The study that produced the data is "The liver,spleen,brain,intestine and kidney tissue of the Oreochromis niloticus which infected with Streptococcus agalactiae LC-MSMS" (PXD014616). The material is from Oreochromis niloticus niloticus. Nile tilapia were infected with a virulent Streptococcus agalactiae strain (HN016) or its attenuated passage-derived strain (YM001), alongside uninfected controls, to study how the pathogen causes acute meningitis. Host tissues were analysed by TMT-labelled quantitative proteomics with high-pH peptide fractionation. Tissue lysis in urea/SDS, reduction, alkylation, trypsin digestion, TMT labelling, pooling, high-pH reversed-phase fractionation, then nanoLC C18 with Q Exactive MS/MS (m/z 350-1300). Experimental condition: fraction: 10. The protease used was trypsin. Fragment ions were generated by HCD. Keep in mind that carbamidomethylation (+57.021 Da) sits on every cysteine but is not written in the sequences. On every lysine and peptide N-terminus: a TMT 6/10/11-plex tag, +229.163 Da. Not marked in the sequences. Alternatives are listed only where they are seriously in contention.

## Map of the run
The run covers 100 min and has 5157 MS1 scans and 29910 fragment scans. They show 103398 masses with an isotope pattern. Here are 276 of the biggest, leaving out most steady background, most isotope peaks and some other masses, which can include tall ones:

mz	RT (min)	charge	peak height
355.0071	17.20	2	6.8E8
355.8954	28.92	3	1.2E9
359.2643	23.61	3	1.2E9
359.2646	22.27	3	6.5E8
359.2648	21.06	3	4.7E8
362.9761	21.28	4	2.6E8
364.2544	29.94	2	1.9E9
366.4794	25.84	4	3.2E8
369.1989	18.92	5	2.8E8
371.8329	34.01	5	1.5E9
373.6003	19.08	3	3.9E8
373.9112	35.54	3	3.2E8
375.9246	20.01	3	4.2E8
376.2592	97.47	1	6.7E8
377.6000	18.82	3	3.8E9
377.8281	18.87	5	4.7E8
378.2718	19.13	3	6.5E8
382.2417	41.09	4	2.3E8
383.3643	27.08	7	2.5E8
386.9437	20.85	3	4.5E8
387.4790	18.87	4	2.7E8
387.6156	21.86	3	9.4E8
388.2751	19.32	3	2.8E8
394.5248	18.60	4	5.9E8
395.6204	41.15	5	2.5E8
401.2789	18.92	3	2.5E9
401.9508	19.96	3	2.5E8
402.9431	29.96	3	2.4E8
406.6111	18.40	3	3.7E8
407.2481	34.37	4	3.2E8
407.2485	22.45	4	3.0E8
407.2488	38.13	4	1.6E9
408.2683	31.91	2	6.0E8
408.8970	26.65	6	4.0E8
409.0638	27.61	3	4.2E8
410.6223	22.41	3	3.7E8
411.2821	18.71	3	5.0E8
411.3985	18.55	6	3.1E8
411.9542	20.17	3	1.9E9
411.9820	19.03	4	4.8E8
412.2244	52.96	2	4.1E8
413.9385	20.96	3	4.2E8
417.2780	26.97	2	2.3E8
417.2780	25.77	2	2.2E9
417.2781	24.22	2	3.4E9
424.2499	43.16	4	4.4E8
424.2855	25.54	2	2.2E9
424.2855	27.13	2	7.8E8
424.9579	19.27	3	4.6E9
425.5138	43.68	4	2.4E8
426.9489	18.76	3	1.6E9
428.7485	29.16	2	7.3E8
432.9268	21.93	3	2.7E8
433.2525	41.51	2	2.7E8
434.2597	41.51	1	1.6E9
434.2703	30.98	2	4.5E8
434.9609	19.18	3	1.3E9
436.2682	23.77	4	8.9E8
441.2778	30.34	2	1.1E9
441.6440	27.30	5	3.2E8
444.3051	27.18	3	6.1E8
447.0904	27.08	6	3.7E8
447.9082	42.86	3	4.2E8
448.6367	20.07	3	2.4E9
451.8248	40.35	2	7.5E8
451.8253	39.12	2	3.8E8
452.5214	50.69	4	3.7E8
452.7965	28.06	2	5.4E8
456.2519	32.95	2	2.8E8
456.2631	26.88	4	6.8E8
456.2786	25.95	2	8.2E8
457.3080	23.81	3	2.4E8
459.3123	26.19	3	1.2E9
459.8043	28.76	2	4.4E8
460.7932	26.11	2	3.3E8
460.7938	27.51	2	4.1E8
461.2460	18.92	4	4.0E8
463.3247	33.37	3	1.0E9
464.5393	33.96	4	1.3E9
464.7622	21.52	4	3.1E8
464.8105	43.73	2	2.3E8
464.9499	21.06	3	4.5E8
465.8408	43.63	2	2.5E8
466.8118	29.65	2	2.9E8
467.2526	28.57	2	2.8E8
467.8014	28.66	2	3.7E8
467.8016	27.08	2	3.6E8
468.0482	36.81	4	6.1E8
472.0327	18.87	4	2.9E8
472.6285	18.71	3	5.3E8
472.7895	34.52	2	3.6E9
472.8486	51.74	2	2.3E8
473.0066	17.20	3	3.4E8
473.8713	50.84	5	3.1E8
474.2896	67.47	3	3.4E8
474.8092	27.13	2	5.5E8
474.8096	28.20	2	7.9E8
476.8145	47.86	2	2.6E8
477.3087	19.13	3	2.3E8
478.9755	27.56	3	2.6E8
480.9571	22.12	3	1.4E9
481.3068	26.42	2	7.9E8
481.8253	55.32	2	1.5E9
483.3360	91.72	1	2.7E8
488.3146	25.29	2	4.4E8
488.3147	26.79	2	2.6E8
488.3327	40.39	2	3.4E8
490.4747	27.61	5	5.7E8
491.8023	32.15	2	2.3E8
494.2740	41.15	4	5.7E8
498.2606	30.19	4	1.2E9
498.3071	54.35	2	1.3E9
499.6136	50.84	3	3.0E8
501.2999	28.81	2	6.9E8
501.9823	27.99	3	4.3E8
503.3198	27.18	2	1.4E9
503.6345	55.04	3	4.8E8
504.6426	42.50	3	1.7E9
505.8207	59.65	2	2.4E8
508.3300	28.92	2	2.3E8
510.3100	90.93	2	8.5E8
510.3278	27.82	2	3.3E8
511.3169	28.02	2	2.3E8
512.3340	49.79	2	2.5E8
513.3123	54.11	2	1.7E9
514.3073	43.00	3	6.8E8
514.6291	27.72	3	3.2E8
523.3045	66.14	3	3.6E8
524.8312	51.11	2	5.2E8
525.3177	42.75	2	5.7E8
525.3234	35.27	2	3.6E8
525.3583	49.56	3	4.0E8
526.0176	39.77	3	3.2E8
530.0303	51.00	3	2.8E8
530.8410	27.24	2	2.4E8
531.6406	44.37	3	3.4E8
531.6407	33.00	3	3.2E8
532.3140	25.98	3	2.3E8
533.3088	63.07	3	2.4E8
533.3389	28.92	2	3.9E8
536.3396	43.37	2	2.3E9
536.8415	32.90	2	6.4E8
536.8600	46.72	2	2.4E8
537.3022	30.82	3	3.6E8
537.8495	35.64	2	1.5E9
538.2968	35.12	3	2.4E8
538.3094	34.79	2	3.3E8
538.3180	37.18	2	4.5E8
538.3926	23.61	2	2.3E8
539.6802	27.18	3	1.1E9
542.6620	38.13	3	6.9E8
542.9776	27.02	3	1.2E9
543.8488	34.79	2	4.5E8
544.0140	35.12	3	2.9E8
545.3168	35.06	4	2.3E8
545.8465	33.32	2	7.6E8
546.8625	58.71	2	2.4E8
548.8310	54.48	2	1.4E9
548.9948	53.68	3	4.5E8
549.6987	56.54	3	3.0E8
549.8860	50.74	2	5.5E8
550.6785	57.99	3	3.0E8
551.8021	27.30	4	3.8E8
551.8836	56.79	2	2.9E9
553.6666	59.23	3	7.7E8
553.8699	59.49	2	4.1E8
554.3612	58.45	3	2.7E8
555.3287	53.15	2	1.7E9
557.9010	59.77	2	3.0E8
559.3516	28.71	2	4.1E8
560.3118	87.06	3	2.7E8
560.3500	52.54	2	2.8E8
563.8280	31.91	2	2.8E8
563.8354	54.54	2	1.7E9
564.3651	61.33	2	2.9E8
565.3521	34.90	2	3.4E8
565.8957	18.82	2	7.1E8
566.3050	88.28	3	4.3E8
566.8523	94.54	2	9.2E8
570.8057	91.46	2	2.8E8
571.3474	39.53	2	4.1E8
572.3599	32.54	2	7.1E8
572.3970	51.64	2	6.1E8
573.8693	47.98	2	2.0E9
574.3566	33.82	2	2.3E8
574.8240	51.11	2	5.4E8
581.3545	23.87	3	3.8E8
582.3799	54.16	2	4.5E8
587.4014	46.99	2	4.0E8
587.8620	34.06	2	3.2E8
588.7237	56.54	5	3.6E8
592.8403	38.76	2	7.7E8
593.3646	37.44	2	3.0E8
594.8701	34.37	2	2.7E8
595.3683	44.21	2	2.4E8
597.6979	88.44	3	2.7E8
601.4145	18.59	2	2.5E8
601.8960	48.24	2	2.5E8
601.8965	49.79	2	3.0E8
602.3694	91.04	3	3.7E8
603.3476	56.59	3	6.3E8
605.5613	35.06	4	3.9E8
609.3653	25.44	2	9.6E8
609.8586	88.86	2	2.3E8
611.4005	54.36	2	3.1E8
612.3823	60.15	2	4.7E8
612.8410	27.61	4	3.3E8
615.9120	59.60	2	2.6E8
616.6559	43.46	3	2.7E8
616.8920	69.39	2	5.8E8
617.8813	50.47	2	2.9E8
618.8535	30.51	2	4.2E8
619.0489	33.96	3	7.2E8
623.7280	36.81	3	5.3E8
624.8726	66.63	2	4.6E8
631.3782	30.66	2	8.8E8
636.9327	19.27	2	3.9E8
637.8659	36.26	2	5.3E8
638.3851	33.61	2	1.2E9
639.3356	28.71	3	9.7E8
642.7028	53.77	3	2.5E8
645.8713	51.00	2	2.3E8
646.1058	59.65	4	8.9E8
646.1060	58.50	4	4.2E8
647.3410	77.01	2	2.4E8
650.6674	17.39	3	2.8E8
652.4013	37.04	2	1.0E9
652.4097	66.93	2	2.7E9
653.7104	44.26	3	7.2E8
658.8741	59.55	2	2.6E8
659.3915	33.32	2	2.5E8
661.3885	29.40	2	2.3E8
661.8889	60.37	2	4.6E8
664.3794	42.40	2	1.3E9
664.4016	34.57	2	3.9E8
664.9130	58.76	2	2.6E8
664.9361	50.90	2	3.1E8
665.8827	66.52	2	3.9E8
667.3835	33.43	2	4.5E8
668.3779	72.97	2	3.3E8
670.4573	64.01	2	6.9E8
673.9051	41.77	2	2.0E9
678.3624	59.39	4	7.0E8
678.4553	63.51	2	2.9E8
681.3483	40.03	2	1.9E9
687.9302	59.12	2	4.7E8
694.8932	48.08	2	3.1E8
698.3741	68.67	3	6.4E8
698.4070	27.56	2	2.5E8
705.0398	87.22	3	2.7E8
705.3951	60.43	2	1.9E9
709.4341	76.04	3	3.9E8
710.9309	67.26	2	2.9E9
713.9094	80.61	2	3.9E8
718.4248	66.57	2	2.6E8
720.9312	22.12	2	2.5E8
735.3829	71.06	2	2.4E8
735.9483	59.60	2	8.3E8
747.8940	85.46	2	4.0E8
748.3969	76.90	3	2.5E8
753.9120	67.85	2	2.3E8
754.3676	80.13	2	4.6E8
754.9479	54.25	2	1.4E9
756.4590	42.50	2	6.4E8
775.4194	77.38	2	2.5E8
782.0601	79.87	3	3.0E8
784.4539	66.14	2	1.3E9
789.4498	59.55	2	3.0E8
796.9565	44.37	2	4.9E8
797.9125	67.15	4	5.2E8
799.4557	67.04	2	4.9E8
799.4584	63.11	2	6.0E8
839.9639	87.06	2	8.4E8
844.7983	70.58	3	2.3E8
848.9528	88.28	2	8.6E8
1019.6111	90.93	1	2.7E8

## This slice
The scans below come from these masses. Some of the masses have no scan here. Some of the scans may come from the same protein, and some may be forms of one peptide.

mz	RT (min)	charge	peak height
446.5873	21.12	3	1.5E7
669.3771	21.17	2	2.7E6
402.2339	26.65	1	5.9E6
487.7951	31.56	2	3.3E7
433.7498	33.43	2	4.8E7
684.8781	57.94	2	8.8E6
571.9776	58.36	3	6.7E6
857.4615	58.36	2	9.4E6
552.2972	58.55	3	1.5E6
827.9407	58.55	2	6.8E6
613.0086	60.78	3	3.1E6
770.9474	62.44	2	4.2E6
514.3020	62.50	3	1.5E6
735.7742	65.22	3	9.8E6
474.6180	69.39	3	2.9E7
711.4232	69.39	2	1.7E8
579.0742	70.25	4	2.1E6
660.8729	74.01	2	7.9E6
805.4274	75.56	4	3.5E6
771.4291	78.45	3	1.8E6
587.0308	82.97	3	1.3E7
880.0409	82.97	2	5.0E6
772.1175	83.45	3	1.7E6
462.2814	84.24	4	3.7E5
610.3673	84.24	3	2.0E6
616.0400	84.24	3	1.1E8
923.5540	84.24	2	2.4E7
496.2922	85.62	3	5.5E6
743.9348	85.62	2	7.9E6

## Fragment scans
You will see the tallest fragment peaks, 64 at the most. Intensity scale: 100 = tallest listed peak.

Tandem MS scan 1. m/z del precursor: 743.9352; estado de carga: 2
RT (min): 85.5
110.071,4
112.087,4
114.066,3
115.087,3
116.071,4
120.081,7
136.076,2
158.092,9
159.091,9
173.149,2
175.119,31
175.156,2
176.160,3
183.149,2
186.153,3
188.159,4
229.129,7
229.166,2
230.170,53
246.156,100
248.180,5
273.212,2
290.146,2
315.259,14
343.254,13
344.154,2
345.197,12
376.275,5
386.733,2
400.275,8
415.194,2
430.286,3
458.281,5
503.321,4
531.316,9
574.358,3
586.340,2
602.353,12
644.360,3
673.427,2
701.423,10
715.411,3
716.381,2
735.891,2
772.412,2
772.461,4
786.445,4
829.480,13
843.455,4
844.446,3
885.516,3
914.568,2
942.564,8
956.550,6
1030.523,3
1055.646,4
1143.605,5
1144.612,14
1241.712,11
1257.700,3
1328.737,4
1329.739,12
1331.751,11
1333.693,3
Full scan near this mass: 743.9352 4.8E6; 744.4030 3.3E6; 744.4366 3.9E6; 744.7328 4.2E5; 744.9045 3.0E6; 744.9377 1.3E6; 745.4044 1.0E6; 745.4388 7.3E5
ID: IGMAVAGLLADAR - 99%
From: Proteasome subunit alpha type (PSMA3, I3JYD3)
Explained peaks: 112.087 (Imm-R-NH3), 158.092 (y(1)-NH3), 175.119 (y(1)), 229.129 (y(2)-NH3), 230.170 (intact tag), 246.156 (y(2)), 315.259 (a(1)), 343.254 (b(1)), 344.154 (y(3)-NH3), 400.275 (b(2)), 415.194 (y(4)-NH3), 503.321 (a(3)), 531.316 (b(3)), 574.358 (a(4)), 602.353 (b(4)), 673.427 (a(5)), 701.423 (b(5)), 715.411 (y(7)), 772.461 (b(6)), 786.445 (y(8)), 829.480 (b(7)), 885.516 (y(9)), 914.568 (a(8)), 942.564 (b(8)), 956.550 (y(10)), 1055.646 (b(9)), 1144.612 (y(12)), 1241.712 (b(11))

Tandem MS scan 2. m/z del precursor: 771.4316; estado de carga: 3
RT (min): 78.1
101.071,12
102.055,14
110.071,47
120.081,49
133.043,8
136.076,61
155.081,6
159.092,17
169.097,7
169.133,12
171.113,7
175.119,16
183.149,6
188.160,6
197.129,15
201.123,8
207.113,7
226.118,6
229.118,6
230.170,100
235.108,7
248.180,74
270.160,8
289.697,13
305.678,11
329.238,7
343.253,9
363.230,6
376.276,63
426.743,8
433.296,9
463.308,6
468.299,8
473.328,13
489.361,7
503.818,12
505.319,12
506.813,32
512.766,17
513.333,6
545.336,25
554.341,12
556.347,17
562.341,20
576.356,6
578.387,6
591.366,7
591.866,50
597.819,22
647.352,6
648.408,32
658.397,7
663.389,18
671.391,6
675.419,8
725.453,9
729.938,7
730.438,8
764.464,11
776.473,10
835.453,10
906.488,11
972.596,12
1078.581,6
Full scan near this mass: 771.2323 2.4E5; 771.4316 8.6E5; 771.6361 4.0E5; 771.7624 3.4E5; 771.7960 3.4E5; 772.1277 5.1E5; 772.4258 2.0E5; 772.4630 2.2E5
ID: TAHALEN(+0.98)GLGVIACIGEK - 98%
From: Triosephosphate isomerase (TPI1, A0A669F7U7)
Explained peaks: 102.055 (Imm-E), 110.071 (Imm-H), 133.043 (Imm-C(cam)), 230.170 (intact tag), 270.160 (b(3)²⁺), 305.678 (b(4)²⁺), 376.276 (y(1)), 426.743 (b(6)²⁺), 505.319 (y(2)), 512.766 (b(8)²⁺), 562.341 (y(3)), 597.819 (b(10)²⁺), 647.352 (b(11)²⁺), 658.397 (y(4)-NH3), 675.419 (y(4)), 835.453 (y(5)), 906.488 (y(6))

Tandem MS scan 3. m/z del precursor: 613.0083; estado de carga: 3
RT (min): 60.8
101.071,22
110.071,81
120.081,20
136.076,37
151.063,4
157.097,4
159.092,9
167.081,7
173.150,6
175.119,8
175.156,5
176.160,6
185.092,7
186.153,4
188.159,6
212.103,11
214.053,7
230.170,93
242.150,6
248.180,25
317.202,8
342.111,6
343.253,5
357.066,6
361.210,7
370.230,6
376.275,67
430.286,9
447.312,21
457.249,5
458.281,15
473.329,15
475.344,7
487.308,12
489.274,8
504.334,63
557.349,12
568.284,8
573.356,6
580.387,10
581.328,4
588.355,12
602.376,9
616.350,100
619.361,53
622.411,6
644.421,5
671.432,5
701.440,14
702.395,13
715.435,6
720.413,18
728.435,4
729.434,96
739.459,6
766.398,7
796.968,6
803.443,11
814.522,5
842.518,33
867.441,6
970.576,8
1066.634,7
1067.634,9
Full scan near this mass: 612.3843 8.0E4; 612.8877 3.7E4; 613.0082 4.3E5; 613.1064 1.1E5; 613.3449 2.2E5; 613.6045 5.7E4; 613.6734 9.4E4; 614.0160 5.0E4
ID: SLGELIQTM(+15.99)N(+0.98)GAK - 99%
From: a variant or close relative of Triosephosphate isomerase (TPI1, A0A669F7U7)
Explained peaks: 101.071 (Imm-Q), 230.170 (intact tag), 242.150 (internal IQ), 317.202 (b(1)), 376.275 (y(1)), 430.286 (b(2)), 447.312 (y(2)), 487.308 (b(3)), 504.334 (y(3)), 588.355 (a(4)), 616.350 (b(4)), 619.361 (y(4)), 701.440 (a(5)), 702.395 (y(5)-CH4SO), 729.434 (b(5)), 766.398 (y(5)), 803.443 (y(6)-CH4SO), 814.522 (a(6)), 842.518 (b(6)), 867.441 (y(6)), 970.576 (b(7))

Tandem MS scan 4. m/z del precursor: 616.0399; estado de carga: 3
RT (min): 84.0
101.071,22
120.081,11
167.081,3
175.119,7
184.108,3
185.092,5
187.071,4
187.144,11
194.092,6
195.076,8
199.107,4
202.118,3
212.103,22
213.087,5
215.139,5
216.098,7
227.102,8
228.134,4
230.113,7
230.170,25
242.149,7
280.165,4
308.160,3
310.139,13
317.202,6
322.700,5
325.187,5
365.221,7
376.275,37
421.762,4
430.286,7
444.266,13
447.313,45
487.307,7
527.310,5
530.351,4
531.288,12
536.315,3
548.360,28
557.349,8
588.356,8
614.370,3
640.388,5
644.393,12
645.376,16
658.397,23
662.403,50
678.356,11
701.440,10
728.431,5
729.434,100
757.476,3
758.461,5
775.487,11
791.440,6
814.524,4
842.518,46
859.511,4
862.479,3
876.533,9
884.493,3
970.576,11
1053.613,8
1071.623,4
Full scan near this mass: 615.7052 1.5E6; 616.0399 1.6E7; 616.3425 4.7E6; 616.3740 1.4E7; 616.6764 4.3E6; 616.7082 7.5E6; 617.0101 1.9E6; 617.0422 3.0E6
ID: SIGELIQTLNTAK - 99%
From: Triosephosphate isomerase (TPI1, A0A669F7U7)
Explained peaks: 101.071 (Imm-Q), 187.071 (internal GE), 187.144 (internal TL-CO), 202.118 (internal QT-CO), 212.103 (internal QT-H2O), 215.139 (internal TL), 216.098 (internal NT), 228.134 (internal LN), 230.113 (internal QT), 230.170 (intact tag), 242.149 (internal IQ), 317.202 (b(1)), 322.700 (y(4)-H2O²⁺), 376.275 (y(1)), 430.286 (b(2)), 447.313 (y(2)), 487.307 (b(3)), 530.351 (y(3)-H2O), 548.360 (y(3)), 644.393 (y(4)-H2O), 645.376 (y(4)-NH3), 662.403 (y(4)), 701.440 (a(5)), 729.434 (b(5)), 757.476 (y(5)-H2O), 758.461 (y(5)-NH3), 775.487 (y(5)), 814.524 (a(6)), 842.518 (b(6)), 859.511 (y(6)-NH3), 876.533 (y(6)), 970.576 (b(7)), 1053.613 (b(8)-H2O), 1071.623 (b(8))

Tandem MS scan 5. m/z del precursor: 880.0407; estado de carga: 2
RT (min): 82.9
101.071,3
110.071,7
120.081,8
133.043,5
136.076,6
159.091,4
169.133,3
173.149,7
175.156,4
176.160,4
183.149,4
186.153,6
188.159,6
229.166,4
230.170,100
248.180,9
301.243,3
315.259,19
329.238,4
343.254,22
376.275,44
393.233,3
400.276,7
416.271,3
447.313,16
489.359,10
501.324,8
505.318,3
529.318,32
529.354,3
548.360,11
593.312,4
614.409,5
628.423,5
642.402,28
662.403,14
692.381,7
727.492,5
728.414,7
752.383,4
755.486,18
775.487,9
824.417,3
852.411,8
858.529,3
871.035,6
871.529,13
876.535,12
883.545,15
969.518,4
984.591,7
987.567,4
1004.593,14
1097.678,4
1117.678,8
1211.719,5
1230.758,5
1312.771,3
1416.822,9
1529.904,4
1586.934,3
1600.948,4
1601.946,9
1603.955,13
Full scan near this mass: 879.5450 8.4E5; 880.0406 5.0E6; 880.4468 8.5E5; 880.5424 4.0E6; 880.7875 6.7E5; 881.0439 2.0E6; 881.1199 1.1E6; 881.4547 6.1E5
Compared with scan 4, this peptide measures about 87.03 Da lighter. Recurring here: scan 4's y(1), y(2), y(3), y(4), y(5) and y(6). Moved by the same mass: scan 4's b(2) to 343.254 (b(1) here), b(3) to 400.276 (b(2) here), b(5) to 642.402 (b(4) here), b(6) to 755.486 (b(5) here), b(7) to 883.545 (b(6) here).
ID: IGELIQTLNTAK - 99%
From: Triosephosphate isomerase (TPI1, A0A669F7U7)
Explained peaks: 101.071 (Imm-Q), 230.170 (intact tag), 315.259 (a(1)), 343.254 (b(1)), 376.275 (y(1)), 400.276 (b(2)), 447.313 (y(2)), 501.324 (a(3)), 529.318 (b(3)), 548.360 (y(3)), 614.409 (a(4)), 642.402 (b(4)), 662.403 (y(4)), 727.492 (a(5)), 755.486 (b(5)), 775.487 (y(5)), 858.529 (y(6)-H2O), 871.035 (parent-H2O²⁺), 871.529 (parent-NH3²⁺), 876.535 (y(6)), 883.545 (b(6)), 984.591 (b(7)), 987.567 (y(7)-NH3), 1004.593 (y(7)), 1097.678 (b(8)), 1117.678 (y(8)), 1211.719 (b(9)), 1230.758 (y(9)), 1312.771 (b(10)), 1416.822 (y(11))

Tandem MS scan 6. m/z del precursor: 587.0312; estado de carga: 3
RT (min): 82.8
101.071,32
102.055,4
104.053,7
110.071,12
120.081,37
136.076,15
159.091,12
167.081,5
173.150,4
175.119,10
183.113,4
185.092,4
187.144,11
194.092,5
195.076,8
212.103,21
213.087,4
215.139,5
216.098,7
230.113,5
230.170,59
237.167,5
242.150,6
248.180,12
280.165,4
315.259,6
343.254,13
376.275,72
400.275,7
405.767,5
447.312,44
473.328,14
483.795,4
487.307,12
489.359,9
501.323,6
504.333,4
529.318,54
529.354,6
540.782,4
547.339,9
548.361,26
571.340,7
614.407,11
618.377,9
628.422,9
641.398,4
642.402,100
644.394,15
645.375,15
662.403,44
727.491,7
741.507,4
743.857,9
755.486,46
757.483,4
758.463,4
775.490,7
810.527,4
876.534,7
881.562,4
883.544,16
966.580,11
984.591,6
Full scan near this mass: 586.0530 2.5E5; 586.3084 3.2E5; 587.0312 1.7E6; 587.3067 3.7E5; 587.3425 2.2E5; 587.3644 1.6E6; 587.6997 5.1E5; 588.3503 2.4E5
Same neutral mass as scan 5, in a different charge state and at about the same time. Recurring here: that scan's b(6), b(7), y(1), y(2), y(3), y(4), y(5) and y(6).
ID: IGELIQTLNTAK - 99%
From: Triosephosphate isomerase (TPI1, A0A669F7U7)
Explained peaks: 101.071 (Imm-Q), 102.055 (Imm-E), 187.144 (internal TL-CO), 212.103 (internal QT-H2O), 215.139 (internal TL), 216.098 (internal NT), 230.113 (internal QT), 230.170 (intact tag), 242.150 (internal IQ), 315.259 (a(1)), 343.254 (b(1)), 376.275 (y(1)), 400.275 (b(2)), 447.312 (y(2)), 501.323 (a(3)), 529.318 (b(3)), 548.361 (y(3)), 614.407 (a(4)), 642.402 (b(4)), 644.394 (y(4)-H2O), 645.375 (y(4)-NH3), 662.403 (y(4)), 727.491 (a(5)), 755.486 (b(5)), 757.483 (y(5)-H2O), 758.463 (y(5)-NH3), 775.490 (y(5)), 876.534 (y(6)), 883.544 (b(6)), 966.580 (b(7)-H2O), 984.591 (b(7))

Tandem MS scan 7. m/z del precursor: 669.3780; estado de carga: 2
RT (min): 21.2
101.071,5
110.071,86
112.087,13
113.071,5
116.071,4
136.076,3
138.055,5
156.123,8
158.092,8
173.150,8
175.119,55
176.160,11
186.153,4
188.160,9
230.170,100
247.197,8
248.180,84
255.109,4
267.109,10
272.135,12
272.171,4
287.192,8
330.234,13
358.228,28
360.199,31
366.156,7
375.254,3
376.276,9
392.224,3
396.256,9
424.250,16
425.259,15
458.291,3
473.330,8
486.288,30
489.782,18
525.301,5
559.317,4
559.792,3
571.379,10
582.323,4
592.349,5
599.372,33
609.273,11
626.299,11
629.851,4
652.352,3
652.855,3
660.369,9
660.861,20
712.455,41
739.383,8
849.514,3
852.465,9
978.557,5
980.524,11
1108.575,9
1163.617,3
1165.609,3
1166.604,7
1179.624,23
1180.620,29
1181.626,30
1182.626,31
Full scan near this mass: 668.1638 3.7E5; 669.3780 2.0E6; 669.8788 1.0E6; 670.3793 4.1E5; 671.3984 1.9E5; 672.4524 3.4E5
ID: QQLIHEANR - 99%
From: Glucosidase 2 subunit beta (PRKCSH, I3IZ89)
Explained peaks: 101.071 (Imm-Q), 110.071 (Imm-H), 112.087 (Imm-R-NH3), 158.092 (y(1)-NH3), 175.119 (y(1)), 230.170 (intact tag), 267.109 (internal HE), 272.135 (y(2)-NH3), 330.234 (a(1)), 358.228 (b(1)), 360.199 (y(3)), 425.259 (b(5)²⁺), 458.291 (a(2)), 486.288 (b(2)), 489.782 (b(6)²⁺), 525.301 (b(7)²⁺), 571.379 (a(3)), 582.323 (b(8)²⁺), 599.372 (b(3)), 609.273 (y(5)-NH3), 626.299 (y(5)), 660.369 (parent-H2O²⁺), 660.861 (parent-NH3²⁺), 712.455 (b(4)), 739.383 (y(6)), 849.514 (b(5)), 852.465 (y(7)), 978.557 (b(6)), 980.524 (y(8))

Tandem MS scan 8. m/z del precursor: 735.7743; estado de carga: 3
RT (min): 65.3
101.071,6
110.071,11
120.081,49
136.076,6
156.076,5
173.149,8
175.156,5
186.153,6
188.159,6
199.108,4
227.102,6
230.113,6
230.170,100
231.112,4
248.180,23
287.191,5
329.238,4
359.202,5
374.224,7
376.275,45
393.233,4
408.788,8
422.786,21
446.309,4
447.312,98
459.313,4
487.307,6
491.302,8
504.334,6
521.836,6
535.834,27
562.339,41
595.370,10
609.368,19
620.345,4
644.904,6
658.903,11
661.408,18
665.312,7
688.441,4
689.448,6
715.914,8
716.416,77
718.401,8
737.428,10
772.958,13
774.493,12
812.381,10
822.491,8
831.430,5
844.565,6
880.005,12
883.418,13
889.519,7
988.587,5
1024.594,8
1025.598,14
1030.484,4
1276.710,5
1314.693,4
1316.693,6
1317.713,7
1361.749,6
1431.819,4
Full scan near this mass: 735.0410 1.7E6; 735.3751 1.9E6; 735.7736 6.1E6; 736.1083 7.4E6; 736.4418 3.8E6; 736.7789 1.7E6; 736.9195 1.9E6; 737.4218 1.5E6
ID: GSLKPEFVDIVN(+0.98)AK - 99%
From: a variant or close relative of Triosephosphate isomerase (TPI1, A0A669F7U7)
Explained peaks: 120.081 (Imm-F), 199.108 (internal PE-CO), 227.102 (internal PE), 230.170 (intact tag), 287.191 (b(1)), 374.224 (b(2)), 376.275 (y(1)), 422.786 (b(4)²⁺), 447.312 (y(2)), 459.313 (a(3)), 487.307 (b(3)), 535.834 (b(6)²⁺), 562.339 (y(3)), 609.368 (b(7)²⁺), 658.903 (b(8)²⁺), 661.408 (y(4)), 716.416 (b(9)²⁺), 772.958 (b(10)²⁺), 774.493 (y(5)), 822.491 (b(11)²⁺), 844.565 (b(4)), 880.005 (b(12)²⁺), 889.519 (y(6)), 988.587 (y(7)), 1361.749 (y(10)), 1431.819 (b(9))

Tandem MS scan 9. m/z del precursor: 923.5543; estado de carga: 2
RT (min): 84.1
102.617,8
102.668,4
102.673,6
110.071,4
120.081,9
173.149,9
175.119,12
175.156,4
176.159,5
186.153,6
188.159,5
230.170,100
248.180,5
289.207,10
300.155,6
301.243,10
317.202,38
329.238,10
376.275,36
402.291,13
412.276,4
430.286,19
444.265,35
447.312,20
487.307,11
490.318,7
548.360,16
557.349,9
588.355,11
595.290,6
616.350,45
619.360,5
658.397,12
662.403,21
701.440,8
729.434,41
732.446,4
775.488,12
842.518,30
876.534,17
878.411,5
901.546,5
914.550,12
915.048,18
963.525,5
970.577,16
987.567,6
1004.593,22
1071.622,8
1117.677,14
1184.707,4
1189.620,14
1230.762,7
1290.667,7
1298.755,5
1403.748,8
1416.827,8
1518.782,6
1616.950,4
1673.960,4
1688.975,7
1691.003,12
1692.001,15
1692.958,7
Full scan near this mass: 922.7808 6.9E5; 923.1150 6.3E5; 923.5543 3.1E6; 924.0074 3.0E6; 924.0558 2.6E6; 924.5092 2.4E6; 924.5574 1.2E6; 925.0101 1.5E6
Same neutral mass as scan 4, in a different charge state and at about the same time. The peaks in common include that scan's b(7), b(8), y(1), y(2), y(3), y(4), y(5) and y(6).
ID: SIGELIQTLNTAK - 99%
From: Triosephosphate isomerase (TPI1, A0A669F7U7)
Explained peaks: 230.170 (intact tag), 289.207 (a(1)), 300.155 (internal IGE), 317.202 (b(1)), 376.275 (y(1)), 402.291 (a(2)), 412.276 (b(2)-H2O), 430.286 (b(2)), 447.312 (y(2)), 487.307 (b(3)), 548.360 (y(3)), 588.355 (a(4)), 616.350 (b(4)), 662.403 (y(4)), 701.440 (a(5)), 729.434 (b(5)), 775.488 (y(5)), 842.518 (b(6)), 876.534 (y(6)), 914.550 (parent-H2O²⁺), 915.048 (parent-NH3²⁺), 970.577 (b(7)), 987.567 (y(7)-NH3), 1004.593 (y(7)), 1071.622 (b(8)), 1117.677 (y(8)), 1184.707 (b(9)), 1230.762 (y(9)), 1298.755 (b(10)), 1416.827 (y(11))

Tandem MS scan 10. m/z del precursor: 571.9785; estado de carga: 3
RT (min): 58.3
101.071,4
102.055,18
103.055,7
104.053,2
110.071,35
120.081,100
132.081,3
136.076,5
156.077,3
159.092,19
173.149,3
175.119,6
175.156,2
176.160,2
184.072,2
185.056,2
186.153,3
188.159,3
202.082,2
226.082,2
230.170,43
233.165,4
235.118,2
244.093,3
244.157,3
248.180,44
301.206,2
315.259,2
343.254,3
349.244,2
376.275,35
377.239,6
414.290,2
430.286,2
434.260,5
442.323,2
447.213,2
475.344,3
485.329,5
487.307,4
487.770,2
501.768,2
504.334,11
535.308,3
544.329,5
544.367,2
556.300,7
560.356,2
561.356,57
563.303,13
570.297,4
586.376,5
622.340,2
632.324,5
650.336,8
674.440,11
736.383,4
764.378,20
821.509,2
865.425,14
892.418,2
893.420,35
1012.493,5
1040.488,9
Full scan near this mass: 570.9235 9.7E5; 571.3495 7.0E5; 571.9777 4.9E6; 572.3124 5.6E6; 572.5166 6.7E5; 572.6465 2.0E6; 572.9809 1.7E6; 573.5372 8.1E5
ID: FGESNEFIGQK - 99%
From: a variant or close relative of Triosephosphate isomerase (TPI1, A0A669F7U7)
Explained peaks: 101.071 (Imm-Q), 102.055 (Imm-E), 120.081 (Imm-F), 184.072 (internal SN-H2O), 202.082 (internal SN), 226.082 (internal NE-H2O), 230.170 (intact tag), 244.093 (internal NE), 244.157 (y(2)-NH3²⁺), 349.244 (a(1)), 376.275 (y(1)), 377.239 (b(1)), 434.260 (b(2)), 487.307 (y(2)-NH3), 504.334 (y(2)), 535.308 (a(3)), 544.329 (y(3)-NH3), 561.356 (y(3)), 563.303 (b(3)), 622.340 (a(4)), 632.324 (b(4)-H2O), 650.336 (b(4)), 674.440 (y(4)), 736.383 (a(5)), 764.378 (b(5)), 821.509 (y(5)), 865.425 (a(6)), 893.420 (b(6)), 1012.493 (a(7)), 1040.488 (b(7))

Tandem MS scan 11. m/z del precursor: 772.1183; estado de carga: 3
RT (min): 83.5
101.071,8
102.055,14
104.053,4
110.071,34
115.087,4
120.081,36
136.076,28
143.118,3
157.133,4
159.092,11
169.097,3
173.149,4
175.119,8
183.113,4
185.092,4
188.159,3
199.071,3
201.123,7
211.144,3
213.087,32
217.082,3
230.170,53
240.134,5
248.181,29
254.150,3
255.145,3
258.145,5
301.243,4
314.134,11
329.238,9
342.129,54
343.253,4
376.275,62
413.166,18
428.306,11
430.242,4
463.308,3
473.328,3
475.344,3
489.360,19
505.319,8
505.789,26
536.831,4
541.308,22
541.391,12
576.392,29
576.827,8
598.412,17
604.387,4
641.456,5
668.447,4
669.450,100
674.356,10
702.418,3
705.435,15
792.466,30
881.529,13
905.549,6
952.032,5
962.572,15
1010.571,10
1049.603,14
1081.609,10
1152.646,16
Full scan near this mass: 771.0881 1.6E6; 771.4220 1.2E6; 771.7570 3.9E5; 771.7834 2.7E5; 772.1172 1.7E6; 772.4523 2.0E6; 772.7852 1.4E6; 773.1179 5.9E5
ID: VVLGAPDEAALSGLSESLK - 90%
From: peptidyl-tRNA hydrolase (PTRHD1, I3KF90)
Explained peaks: 102.055 (Imm-E), 169.097 (internal AP), 183.113 (internal LS-H2O), 185.092 (internal PD-CO), 199.071 (internal SE-H2O), 201.123 (internal LS), 213.087 (internal PD), 217.082 (internal SE), 230.170 (intact tag), 240.134 (internal LSG-H2O), 258.145 (internal LSG), 301.243 (a(1)), 329.238 (b(1)), 342.129 (internal PDE), 376.275 (y(1)), 413.166 (internal APDE), 428.306 (b(2)), 489.360 (y(2)), 541.391 (b(3)), 576.392 (y(3)), 598.412 (b(4)), 641.456 (a(5)), 669.450 (b(5)), 705.435 (y(4)), 792.466 (y(5)), 881.529 (b(7)), 905.549 (y(6)), 962.572 (y(7)), 1010.571 (b(8)), 1049.603 (y(8)), 1081.609 (b(9)), 1152.646 (b(10))

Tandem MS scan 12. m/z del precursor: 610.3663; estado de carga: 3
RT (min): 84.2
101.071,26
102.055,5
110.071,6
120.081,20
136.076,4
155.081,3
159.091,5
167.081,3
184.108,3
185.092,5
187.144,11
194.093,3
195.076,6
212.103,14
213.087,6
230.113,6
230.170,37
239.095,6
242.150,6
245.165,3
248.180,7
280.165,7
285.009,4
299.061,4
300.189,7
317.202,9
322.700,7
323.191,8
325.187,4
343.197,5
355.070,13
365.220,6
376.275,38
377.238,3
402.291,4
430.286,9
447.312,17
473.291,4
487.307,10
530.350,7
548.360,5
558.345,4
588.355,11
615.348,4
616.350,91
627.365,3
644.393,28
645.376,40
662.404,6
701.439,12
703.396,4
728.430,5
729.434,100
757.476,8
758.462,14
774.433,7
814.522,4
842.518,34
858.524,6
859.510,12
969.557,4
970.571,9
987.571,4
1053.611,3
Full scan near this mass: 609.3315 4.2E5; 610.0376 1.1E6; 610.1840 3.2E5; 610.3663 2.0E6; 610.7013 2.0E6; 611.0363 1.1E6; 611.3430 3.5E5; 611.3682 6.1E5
Against scan 9, this peptide measures about 17.02 Da lighter. The peaks in common include that scan's b(3), b(4), b(5), b(6), b(7), y(1), y(2) and y(3). Moved by the same mass: that scan's y(4) to 645.376, y(5) to 758.462, y(6) to 859.510, y(7) to 987.571.
ID: SIGELIQTLN(-17.03)TAK - 75%; or anything else - 25%
From: Triosephosphate isomerase (TPI1, A0A669F7U7), if the peptide is right
Explained peaks: 101.071 (Imm-Q), 102.055 (Imm-E), 212.103 (internal QT-H2O), 230.113 (internal QT), 230.170 (intact tag), 242.150 (internal IQ), 317.202 (b(1)), 323.191 (y(4)²⁺), 325.187 (internal IQT-H2O), 343.197 (internal IQT), 376.275 (y(1)), 402.291 (a(2)), 430.286 (b(2)), 447.312 (y(2)), 487.307 (b(3)), 530.350 (y(3)-H2O), 548.360 (y(3)), 588.355 (a(4)), 616.350 (b(4)), 627.365 (y(4)-H2O), 645.376 (y(4)), 701.439 (a(5)), 729.434 (b(5)), 758.462 (y(5)), 814.522 (a(6)), 842.518 (b(6)), 859.510 (y(6)), 969.557 (y(7)-H2O), 970.571 (b(7)), 987.571 (y(7)), 1053.611 (b(8)-H2O)

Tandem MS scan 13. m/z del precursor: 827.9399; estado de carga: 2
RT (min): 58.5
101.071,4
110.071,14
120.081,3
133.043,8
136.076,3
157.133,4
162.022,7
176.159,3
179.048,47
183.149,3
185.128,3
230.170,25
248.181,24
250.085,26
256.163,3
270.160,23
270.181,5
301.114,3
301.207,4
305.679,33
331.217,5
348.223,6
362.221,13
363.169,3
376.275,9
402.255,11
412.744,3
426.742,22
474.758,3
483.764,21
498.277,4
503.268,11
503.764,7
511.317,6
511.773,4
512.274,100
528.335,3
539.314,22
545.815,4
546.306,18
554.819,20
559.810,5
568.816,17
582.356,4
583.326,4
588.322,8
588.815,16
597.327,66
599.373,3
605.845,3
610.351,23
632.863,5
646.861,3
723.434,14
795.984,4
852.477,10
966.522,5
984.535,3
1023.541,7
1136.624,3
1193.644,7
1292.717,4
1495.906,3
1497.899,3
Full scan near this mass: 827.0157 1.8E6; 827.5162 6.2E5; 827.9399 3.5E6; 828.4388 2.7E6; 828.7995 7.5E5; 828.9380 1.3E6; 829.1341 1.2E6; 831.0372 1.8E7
ID: TAHALENGLGVIAC - 99%
From: Triosephosphate isomerase (TPI1, A0A669F7U7)
Explained peaks: 110.071 (Imm-H), 133.043 (Imm-C(cam)), 157.133 (internal AL-CO), 179.048 (y(1)), 185.128 (internal AL), 230.170 (intact tag), 250.085 (y(2)), 270.181 (internal LGV), 301.114 (internal ENG), 331.217 (b(1)), 363.169 (y(3)), 402.255 (b(2)), 474.758 (b(7)-H2O²⁺), 483.764 (b(7)²⁺), 503.268 (b(8)-H2O²⁺), 503.764 (b(8)-NH3²⁺), 511.317 (a(3)), 512.274 (b(8)²⁺), 539.314 (b(3)), 559.810 (b(9)-H2O²⁺), 568.816 (b(9)²⁺), 582.356 (a(4)), 588.322 (b(10)-H2O²⁺), 588.815 (b(10)-NH3²⁺), 597.327 (b(10)²⁺), 610.351 (b(4)), 646.861 (b(11)²⁺), 723.434 (b(5)), 852.477 (b(6)), 966.522 (b(7)), 1023.541 (b(8)), 1136.624 (b(9)), 1193.644 (b(10)), 1292.717 (b(11))

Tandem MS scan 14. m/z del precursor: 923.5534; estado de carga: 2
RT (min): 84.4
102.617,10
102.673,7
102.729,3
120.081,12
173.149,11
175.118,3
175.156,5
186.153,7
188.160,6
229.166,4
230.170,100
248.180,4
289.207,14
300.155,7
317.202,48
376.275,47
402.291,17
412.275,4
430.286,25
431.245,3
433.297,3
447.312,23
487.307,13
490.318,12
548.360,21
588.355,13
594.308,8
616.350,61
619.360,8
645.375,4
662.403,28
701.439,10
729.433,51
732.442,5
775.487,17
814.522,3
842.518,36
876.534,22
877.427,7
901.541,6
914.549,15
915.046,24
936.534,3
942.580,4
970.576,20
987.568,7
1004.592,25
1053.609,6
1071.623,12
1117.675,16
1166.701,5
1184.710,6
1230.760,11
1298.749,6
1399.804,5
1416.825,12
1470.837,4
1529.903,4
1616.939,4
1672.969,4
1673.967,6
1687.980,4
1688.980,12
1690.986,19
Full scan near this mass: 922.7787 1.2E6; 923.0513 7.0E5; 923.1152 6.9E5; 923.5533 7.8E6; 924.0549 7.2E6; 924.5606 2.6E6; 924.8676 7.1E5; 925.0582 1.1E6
The same precursor as scan 9 and at about the same time. Shared peaks include scan 9's y(3), y(4), y(5), y(6), y(7), y(8), y(9) and y(11).
ID: SIGELIQTLNTAK - 99%
From: Triosephosphate isomerase (TPI1, A0A669F7U7)
Explained peaks: 230.170 (intact tag), 289.207 (a(1)), 300.155 (internal IGE), 317.202 (b(1)), 376.275 (y(1)), 402.291 (a(2)), 412.275 (b(2)-H2O), 430.286 (b(2)), 447.312 (y(2)), 487.307 (b(3)), 548.360 (y(3)), 588.355 (a(4)), 616.350 (b(4)), 645.375 (y(4)-NH3), 662.403 (y(4)), 701.439 (a(5)), 729.433 (b(5)), 775.487 (y(5)), 814.522 (a(6)), 842.518 (b(6)), 876.534 (y(6)), 914.549 (parent-H2O²⁺), 915.046 (parent-NH3²⁺), 942.580 (a(7)), 970.576 (b(7)), 987.568 (y(7)-NH3), 1004.592 (y(7)), 1053.609 (b(8)-H2O), 1071.623 (b(8)), 1117.675 (y(8)), 1166.701 (b(9)-H2O), 1184.710 (b(9)), 1230.760 (y(9)), 1298.749 (b(10)), 1399.804 (b(11)), 1416.825 (y(11)), 1470.837 (b(12)), 1529.903 (y(12))

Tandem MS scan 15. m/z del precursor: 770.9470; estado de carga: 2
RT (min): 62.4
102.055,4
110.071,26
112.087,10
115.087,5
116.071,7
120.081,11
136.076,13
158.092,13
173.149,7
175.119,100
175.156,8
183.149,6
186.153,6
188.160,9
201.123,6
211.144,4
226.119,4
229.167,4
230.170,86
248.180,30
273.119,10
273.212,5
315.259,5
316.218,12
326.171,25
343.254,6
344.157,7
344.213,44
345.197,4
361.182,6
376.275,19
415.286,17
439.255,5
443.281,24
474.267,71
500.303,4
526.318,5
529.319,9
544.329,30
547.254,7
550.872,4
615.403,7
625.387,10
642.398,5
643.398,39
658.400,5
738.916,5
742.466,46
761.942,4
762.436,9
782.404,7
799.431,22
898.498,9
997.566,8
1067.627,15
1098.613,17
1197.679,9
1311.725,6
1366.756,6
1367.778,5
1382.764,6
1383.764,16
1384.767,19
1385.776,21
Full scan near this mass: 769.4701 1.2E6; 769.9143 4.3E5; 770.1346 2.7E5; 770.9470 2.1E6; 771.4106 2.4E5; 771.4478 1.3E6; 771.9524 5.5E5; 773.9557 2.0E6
ID: NVTVVPIDIADR - 99%
From: Phosphatidylinositol transfer protein beta isoform (LOC100708348, I3JX14)
Explained peaks: 112.087 (Imm-R-NH3), 158.092 (y(1)-NH3), 175.119 (y(1)), 183.149 (internal PI-CO), 201.123 (internal VT), 211.144 (internal PI), 230.170 (intact tag), 273.119 (y(2)-NH3), 316.218 (a(1)), 326.171 (internal PID), 344.157 (y(3)-NH3), 344.213 (b(1)), 361.182 (y(3)), 415.286 (a(2)), 439.255 (internal PIDI), 443.281 (b(2)), 474.267 (y(4)), 526.318 (b(3)-H2O), 544.329 (b(3)), 615.403 (a(4)), 625.387 (b(4)-H2O), 643.398 (b(4)), 742.466 (b(5)), 761.942 (parent-H2O²⁺), 762.436 (parent-NH3²⁺), 782.404 (y(7)-NH3), 799.431 (y(7)), 898.498 (y(8)), 997.566 (y(9)), 1067.627 (b(8)), 1098.613 (y(10)), 1197.679 (y(11))

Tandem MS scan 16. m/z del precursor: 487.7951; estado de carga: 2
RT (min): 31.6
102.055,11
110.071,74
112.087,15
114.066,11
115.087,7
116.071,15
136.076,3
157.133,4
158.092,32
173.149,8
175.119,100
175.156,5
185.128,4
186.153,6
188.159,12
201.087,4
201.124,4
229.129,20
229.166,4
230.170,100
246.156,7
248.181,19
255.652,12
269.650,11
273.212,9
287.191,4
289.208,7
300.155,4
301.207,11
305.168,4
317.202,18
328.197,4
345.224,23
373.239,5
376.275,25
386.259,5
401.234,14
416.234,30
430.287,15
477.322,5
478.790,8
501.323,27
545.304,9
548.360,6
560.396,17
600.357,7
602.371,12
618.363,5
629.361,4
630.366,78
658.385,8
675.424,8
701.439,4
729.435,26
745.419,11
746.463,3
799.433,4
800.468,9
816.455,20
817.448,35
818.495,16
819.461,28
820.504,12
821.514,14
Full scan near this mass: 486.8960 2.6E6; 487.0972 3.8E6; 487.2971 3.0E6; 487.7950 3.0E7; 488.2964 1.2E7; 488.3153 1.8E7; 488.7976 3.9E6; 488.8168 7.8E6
ID: SLAEVAR - 85%; or anything else - 15%
From: Proteasome subunit alpha type (PSMA3, I3JYD3)
Explained peaks: 102.055 (Imm-E), 112.087 (Imm-R-NH3), 158.092 (y(1)-NH3), 175.119 (y(1)), 229.129 (y(2)-NH3), 230.170 (intact tag), 246.156 (y(2)), 289.208 (a(1)), 300.155 (internal AEV), 317.202 (b(1)), 328.197 (y(3)-NH3), 345.224 (y(3)), 430.287 (b(2)), 478.790 (parent-H2O²⁺), 501.323 (b(3)), 545.304 (y(5)), 602.371 (a(4)), 630.366 (b(4)), 658.385 (y(6)), 701.439 (a(5)), 729.435 (b(5)), 800.468 (b(6))

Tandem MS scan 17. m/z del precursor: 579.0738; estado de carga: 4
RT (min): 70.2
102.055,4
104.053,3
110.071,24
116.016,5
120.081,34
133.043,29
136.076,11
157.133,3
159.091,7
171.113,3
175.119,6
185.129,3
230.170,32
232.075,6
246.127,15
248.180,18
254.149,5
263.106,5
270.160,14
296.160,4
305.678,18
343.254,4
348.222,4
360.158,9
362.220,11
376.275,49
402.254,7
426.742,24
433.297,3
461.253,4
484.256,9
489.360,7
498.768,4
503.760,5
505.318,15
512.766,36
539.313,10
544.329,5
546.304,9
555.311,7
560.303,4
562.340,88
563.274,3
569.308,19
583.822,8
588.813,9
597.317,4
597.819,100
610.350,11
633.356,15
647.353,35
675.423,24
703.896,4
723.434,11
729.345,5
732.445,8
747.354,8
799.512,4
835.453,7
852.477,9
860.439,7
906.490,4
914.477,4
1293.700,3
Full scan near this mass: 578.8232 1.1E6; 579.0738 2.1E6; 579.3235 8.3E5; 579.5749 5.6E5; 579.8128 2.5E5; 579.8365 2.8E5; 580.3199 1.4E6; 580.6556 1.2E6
ID: TAHALEN(+0.98)GLGVIACIGEK as its M+1 isotope - 90%
From: Triosephosphate isomerase (TPI1, A0A669F7U7)
Explained peaks: 102.055 (Imm-E), 110.071 (Imm-H), 133.043 (Imm-C(cam)), 157.133 (internal AL-CO), 171.113 (internal GL), 185.129 (internal AL), 230.170 (intact tag), 232.075 (internal AC), 270.160 (b(3)²⁺), 305.678 (b(4)²⁺), 362.220 (b(5)²⁺), 376.275 (y(1)), 402.254 (b(2)), 426.742 (b(6)²⁺), 484.256 (b(7)²⁺), 503.760 (b(8)-H2O²⁺), 505.318 (y(2)), 512.766 (b(8)²⁺), 539.313 (b(3)), 544.329 (y(3)-H2O), 560.303 (b(9)-H2O²⁺), 562.340 (y(3)), 569.308 (b(9)²⁺), 588.813 (b(10)-H2O²⁺), 597.819 (b(10)²⁺), 610.350 (b(4)), 647.353 (b(11)²⁺), 675.423 (y(4)), 703.896 (b(12)²⁺), 723.434 (b(5)), 835.453 (y(5)), 852.477 (b(6)), 906.490 (y(6)), 1293.700 (b(11))

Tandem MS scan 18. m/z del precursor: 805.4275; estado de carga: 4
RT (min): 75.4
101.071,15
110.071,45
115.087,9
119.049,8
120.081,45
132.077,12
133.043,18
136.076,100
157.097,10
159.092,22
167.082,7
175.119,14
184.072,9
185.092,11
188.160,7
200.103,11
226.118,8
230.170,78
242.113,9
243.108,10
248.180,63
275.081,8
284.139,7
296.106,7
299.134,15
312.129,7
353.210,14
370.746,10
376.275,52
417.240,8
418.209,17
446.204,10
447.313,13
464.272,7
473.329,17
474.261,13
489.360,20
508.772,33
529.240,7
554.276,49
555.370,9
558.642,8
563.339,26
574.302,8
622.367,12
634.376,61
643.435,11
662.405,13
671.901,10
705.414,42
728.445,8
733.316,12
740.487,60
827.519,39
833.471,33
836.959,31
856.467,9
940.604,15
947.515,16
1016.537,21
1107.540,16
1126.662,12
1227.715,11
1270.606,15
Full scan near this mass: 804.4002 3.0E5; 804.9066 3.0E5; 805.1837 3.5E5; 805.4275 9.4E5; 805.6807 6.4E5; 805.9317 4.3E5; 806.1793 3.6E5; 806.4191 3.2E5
ID: FSVAAQNCYIVPSGGFTGEISPAM(+15.99)IK - 90%
From: Triosephosphate isomerase (TPI1, A0A669F7U7)
Explained peaks: 101.071 (Imm-Q), 120.081 (Imm-F), 133.043 (Imm-C(cam)), 136.076 (Imm-Y), 230.170 (intact tag), 242.113 (internal PSG), 299.134 (internal PSGG), 376.275 (y(1)), 446.204 (internal PSGGF), 464.272 (b(2)), 489.360 (y(2)), 563.339 (b(3)), 634.376 (b(4)), 643.435 (y(4)-CH4SO), 705.414 (b(5)), 740.487 (y(5)-CH4SO), 827.519 (y(6)-CH4SO), 833.471 (b(6)), 940.604 (y(7)-CH4SO), 947.515 (b(7)), 1107.540 (b(8)), 1126.662 (y(9)-CH4SO), 1227.715 (y(10)-CH4SO), 1270.606 (b(9))

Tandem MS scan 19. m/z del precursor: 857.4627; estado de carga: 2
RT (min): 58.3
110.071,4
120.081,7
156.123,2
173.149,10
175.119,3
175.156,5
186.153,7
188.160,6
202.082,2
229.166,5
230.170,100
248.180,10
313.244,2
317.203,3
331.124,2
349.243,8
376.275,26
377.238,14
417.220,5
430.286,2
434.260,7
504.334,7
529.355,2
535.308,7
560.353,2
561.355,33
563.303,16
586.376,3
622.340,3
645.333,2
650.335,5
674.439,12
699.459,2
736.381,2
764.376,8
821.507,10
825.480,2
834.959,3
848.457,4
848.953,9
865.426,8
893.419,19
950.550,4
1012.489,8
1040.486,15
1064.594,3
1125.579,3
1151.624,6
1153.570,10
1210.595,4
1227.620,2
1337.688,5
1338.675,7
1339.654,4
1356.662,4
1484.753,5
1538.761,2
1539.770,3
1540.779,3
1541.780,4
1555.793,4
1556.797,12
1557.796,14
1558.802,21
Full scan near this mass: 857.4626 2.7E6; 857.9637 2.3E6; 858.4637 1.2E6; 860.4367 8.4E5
Same neutral mass as scan 10, at another charge and at about the same time. Recurring here: that scan's b(5), b(6), b(7), y(1), y(2), y(3), y(4) and y(5).
ID: FGESNEFIGQK - 99%
From: a variant or close relative of Triosephosphate isomerase (TPI1, A0A669F7U7)
Explained peaks: 120.081 (Imm-F), 202.082 (internal SN), 230.170 (intact tag), 331.124 (internal ESN), 349.243 (a(1)), 376.275 (y(1)), 377.238 (b(1)), 434.260 (b(2)), 504.334 (y(2)), 535.308 (a(3)), 561.355 (y(3)), 563.303 (b(3)), 622.340 (a(4)), 650.335 (b(4)), 674.439 (y(4)), 736.381 (a(5)), 764.376 (b(5)), 821.507 (y(5)), 848.457 (parent-H2O²⁺), 848.953 (parent-NH3²⁺), 865.426 (a(6)), 893.419 (b(6)), 950.550 (y(6)), 1012.489 (a(7)), 1040.486 (b(7)), 1064.594 (y(7)), 1125.579 (a(8)), 1151.624 (y(8)), 1153.570 (b(8)), 1210.595 (b(9)), 1337.688 (y(10))

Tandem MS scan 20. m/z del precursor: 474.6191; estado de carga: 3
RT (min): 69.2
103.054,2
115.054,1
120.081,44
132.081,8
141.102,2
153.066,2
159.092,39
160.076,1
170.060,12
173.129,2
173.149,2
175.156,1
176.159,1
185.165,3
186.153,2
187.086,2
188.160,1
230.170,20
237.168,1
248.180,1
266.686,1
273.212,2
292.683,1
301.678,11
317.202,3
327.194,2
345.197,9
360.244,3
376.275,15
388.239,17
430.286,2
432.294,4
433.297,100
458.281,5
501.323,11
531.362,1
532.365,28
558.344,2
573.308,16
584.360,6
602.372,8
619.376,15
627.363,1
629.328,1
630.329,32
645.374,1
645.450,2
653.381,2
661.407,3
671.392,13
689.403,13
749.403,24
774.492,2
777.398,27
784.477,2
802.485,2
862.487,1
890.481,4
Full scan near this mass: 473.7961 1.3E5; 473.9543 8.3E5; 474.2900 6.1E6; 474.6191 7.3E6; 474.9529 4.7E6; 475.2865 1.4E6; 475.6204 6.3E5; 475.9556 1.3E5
ID: DIDGFIVGK - 99%
From: a variant or close relative of Triosephosphate isomerase (TPI1, A0A669F7U7)
Explained peaks: 120.081 (Imm-F), 230.170 (intact tag), 266.686 (y(3)²⁺), 317.202 (a(1)), 345.197 (b(1)), 376.275 (y(1)), 430.286 (a(2)), 433.297 (y(2)), 458.281 (b(2)), 532.365 (y(3)), 573.308 (b(3)), 630.329 (b(4)), 645.450 (y(4)), 749.403 (a(5)), 777.398 (b(5)), 862.487 (a(6)), 890.481 (b(6))
Looks chimeric with: SAITSLWGK, 3+, precursor 474.29. Ions: 388.239 (b(2)), 501.323 (b(3)), 602.372 (b(4)), 619.376 (y(3)), 689.403 (b(5)), 802.485 (b(6))

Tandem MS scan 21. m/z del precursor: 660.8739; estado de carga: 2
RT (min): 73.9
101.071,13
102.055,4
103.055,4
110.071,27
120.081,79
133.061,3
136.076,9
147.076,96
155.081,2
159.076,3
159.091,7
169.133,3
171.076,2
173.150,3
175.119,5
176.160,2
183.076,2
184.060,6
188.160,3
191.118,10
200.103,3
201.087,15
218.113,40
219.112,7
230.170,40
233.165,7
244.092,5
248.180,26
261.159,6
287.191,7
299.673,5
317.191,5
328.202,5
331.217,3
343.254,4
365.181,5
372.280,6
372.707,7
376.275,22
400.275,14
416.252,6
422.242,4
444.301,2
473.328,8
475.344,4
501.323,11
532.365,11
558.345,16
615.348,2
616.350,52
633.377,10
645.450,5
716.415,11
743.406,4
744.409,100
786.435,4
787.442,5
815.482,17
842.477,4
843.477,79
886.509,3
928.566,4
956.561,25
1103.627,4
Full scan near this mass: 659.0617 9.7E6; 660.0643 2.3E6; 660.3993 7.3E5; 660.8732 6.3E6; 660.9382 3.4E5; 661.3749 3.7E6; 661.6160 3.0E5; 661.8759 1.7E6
ID: GITDQVIFAQ - 99%
From: a variant or close relative of Triosephosphate isomerase (TPI1, A0A669F7U7)
Explained peaks: 101.071 (Imm-Q), 120.081 (Imm-F), 147.076 (y(1)), 191.118 (internal FA-CO), 200.103 (y(2)-H2O), 201.087 (y(2)-NH3), 218.113 (y(2)), 219.112 (internal FA), 230.170 (intact tag), 233.165 (internal IF-CO), 244.092 (internal DQ), 261.159 (internal IF), 287.191 (b(1)), 365.181 (y(3)), 372.280 (a(2)), 400.275 (b(2)), 473.328 (a(3)), 501.323 (b(3)), 616.350 (b(4)), 716.415 (a(5)), 744.409 (b(5)), 815.482 (a(6)), 843.477 (b(6)), 928.566 (a(7)), 956.561 (b(7)), 1103.627 (b(8))

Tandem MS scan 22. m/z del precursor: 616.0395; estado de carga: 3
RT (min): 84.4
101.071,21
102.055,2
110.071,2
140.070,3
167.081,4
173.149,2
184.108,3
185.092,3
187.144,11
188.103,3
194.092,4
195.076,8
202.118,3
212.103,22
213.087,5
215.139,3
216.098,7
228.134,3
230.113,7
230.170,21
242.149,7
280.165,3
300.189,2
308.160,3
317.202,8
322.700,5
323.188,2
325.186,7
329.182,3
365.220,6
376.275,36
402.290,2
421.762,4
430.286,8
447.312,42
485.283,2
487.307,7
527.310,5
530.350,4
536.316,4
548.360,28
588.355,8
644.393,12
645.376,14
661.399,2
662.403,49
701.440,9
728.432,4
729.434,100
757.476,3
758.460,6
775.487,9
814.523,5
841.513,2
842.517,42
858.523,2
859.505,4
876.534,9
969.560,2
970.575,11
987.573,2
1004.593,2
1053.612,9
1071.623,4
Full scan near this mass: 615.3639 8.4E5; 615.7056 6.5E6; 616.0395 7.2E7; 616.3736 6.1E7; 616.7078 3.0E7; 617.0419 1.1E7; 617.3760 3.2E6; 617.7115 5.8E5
The same precursor as scan 4 and at about the same time. The peaks in common include that scan's b(7), b(8), y(1), y(2), y(3), y(4), y(5) and y(6).
ID: SIGELIQTLNTAK - 99%
From: Triosephosphate isomerase (TPI1, A0A669F7U7)
Explained peaks: 101.071 (Imm-Q), 102.055 (Imm-E), 187.144 (internal TL-CO), 188.103 (internal NT-CO), 202.118 (internal QT-CO), 212.103 (internal QT-H2O), 215.139 (internal TL), 216.098 (internal NT), 228.134 (internal LN), 230.113 (internal QT), 230.170 (intact tag), 242.149 (internal IQ), 317.202 (b(1)), 322.700 (y(4)-H2O²⁺), 323.188 (y(4)-NH3²⁺), 329.182 (internal TLN), 376.275 (y(1)), 402.290 (a(2)), 430.286 (b(2)), 447.312 (y(2)), 487.307 (b(3)), 530.350 (y(3)-H2O), 548.360 (y(3)), 644.393 (y(4)-H2O), 645.376 (y(4)-NH3), 662.403 (y(4)), 701.440 (a(5)), 729.434 (b(5)), 757.476 (y(5)-H2O), 758.460 (y(5)-NH3), 775.487 (y(5)), 814.523 (a(6)), 842.517 (b(6)), 858.523 (y(6)-H2O), 859.505 (y(6)-NH3), 876.534 (y(6)), 970.575 (b(7)), 987.573 (y(7)-NH3), 1004.593 (y(7)), 1053.612 (b(8)-H2O), 1071.623 (b(8))

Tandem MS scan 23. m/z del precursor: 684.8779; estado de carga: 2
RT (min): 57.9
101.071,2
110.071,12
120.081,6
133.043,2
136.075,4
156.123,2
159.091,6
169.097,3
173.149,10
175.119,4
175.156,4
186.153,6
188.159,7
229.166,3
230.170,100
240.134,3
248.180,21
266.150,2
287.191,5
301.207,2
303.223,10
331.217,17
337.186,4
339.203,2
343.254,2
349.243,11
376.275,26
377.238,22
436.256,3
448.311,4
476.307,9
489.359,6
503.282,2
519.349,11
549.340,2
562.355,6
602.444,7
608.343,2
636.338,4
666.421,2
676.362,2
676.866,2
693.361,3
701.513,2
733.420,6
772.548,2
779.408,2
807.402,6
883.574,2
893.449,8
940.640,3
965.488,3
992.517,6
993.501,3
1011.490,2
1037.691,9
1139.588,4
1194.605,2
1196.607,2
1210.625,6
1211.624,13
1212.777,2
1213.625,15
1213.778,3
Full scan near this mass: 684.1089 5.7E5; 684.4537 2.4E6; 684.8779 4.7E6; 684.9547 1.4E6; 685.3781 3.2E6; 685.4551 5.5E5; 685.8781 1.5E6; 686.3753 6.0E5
ID: FVCGNWK - 99%
From: Triosephosphate isomerase (TPI1, A0A669F7U7)
Explained peaks: 120.081 (Imm-F), 133.043 (Imm-C(cam)), 159.091 (Imm-W), 230.170 (intact tag), 349.243 (a(1)), 376.275 (y(1)), 377.238 (b(1)), 448.311 (a(2)), 476.307 (b(2)), 562.355 (y(2)), 608.343 (a(3)), 636.338 (b(3)), 676.362 (parent-NH3²⁺), 676.866 (parent-NH3²⁺ M+1), 693.361 (b(4)), 733.420 (y(4)), 779.408 (a(5)), 807.402 (b(5)), 893.449 (y(5)), 992.517 (y(6))

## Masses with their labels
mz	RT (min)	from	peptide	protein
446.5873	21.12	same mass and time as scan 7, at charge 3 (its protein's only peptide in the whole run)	QQLIHEANR	PRKCSH (rests on one peptide)
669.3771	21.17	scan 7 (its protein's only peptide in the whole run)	QQLIHEANR	PRKCSH (rests on one peptide)
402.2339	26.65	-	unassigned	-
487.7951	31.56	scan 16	SLAEVAR	PSMA3
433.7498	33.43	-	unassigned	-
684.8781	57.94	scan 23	FVCGNWK	TPI1
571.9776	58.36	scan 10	FGESNEFIGQK	a variant or close relative of TPI1
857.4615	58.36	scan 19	FGESNEFIGQK	a variant or close relative of TPI1
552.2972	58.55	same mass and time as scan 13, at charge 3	TAHALENGLGVIAC	TPI1
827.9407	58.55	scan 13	TAHALENGLGVIAC	TPI1
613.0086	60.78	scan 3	SLGELIQTM(+15.99)N(+0.98)GAK	a variant or close relative of TPI1
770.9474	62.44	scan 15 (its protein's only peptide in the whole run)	NVTVVPIDIADR	Phosphatidylinositol transfer protein beta isoform (I3JX14) (rests on one peptide)
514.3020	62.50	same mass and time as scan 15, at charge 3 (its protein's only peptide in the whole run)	NVTVVPIDIADR	Phosphatidylinositol transfer protein beta isoform (I3JX14) (rests on one peptide)
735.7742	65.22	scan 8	GSLKPEFVDIVN(+0.98)AK	a variant or close relative of TPI1
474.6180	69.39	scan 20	DIDGFIVGK	a variant or close relative of TPI1
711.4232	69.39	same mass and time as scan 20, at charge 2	DIDGFIVGK	a variant or close relative of TPI1
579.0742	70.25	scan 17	TAHALEN(+0.98)GLGVIACIGEK as its M+1 isotope	TPI1
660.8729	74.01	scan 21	GITDQVIFAQ	a variant or close relative of TPI1
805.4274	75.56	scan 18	FSVAAQNCYIVPSGGFTGEISPAM(+15.99)IK	TPI1
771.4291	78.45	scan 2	TAHALEN(+0.98)GLGVIACIGEK	TPI1
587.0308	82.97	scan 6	IGELIQTLNTAK	TPI1
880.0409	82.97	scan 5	IGELIQTLNTAK	TPI1
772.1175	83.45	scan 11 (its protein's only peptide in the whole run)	VVLGAPDEAALSGLSESLK	PTRHD1 (rests on one peptide)
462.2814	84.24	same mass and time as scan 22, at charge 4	SIGELIQTLNTAK	TPI1
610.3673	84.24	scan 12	SIGELIQTLN(-17.03)TAK (uncertain)	TPI1, if the peptide is right
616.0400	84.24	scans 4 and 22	SIGELIQTLNTAK	TPI1
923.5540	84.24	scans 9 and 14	SIGELIQTLNTAK	TPI1
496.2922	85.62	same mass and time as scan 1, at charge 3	IGMAVAGLLADAR	PSMA3
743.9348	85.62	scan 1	IGMAVAGLLADAR	PSMA3

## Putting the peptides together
- Scans 1 and 16: 2 peptides of Proteasome subunit alpha type (PSMA3, I3JYD3). These scans cover residues 74-93 of its 259 residues.
- Scans 2, 3, 4, 5, 6, 8, 9, 10, 13, 14, 17, 18, 19, 20, 21, 22 and 23: 11 peptides of Triosephosphate isomerase (TPI1, A0A669F7U7) or of its close relatives. Scan 12 may belong here too.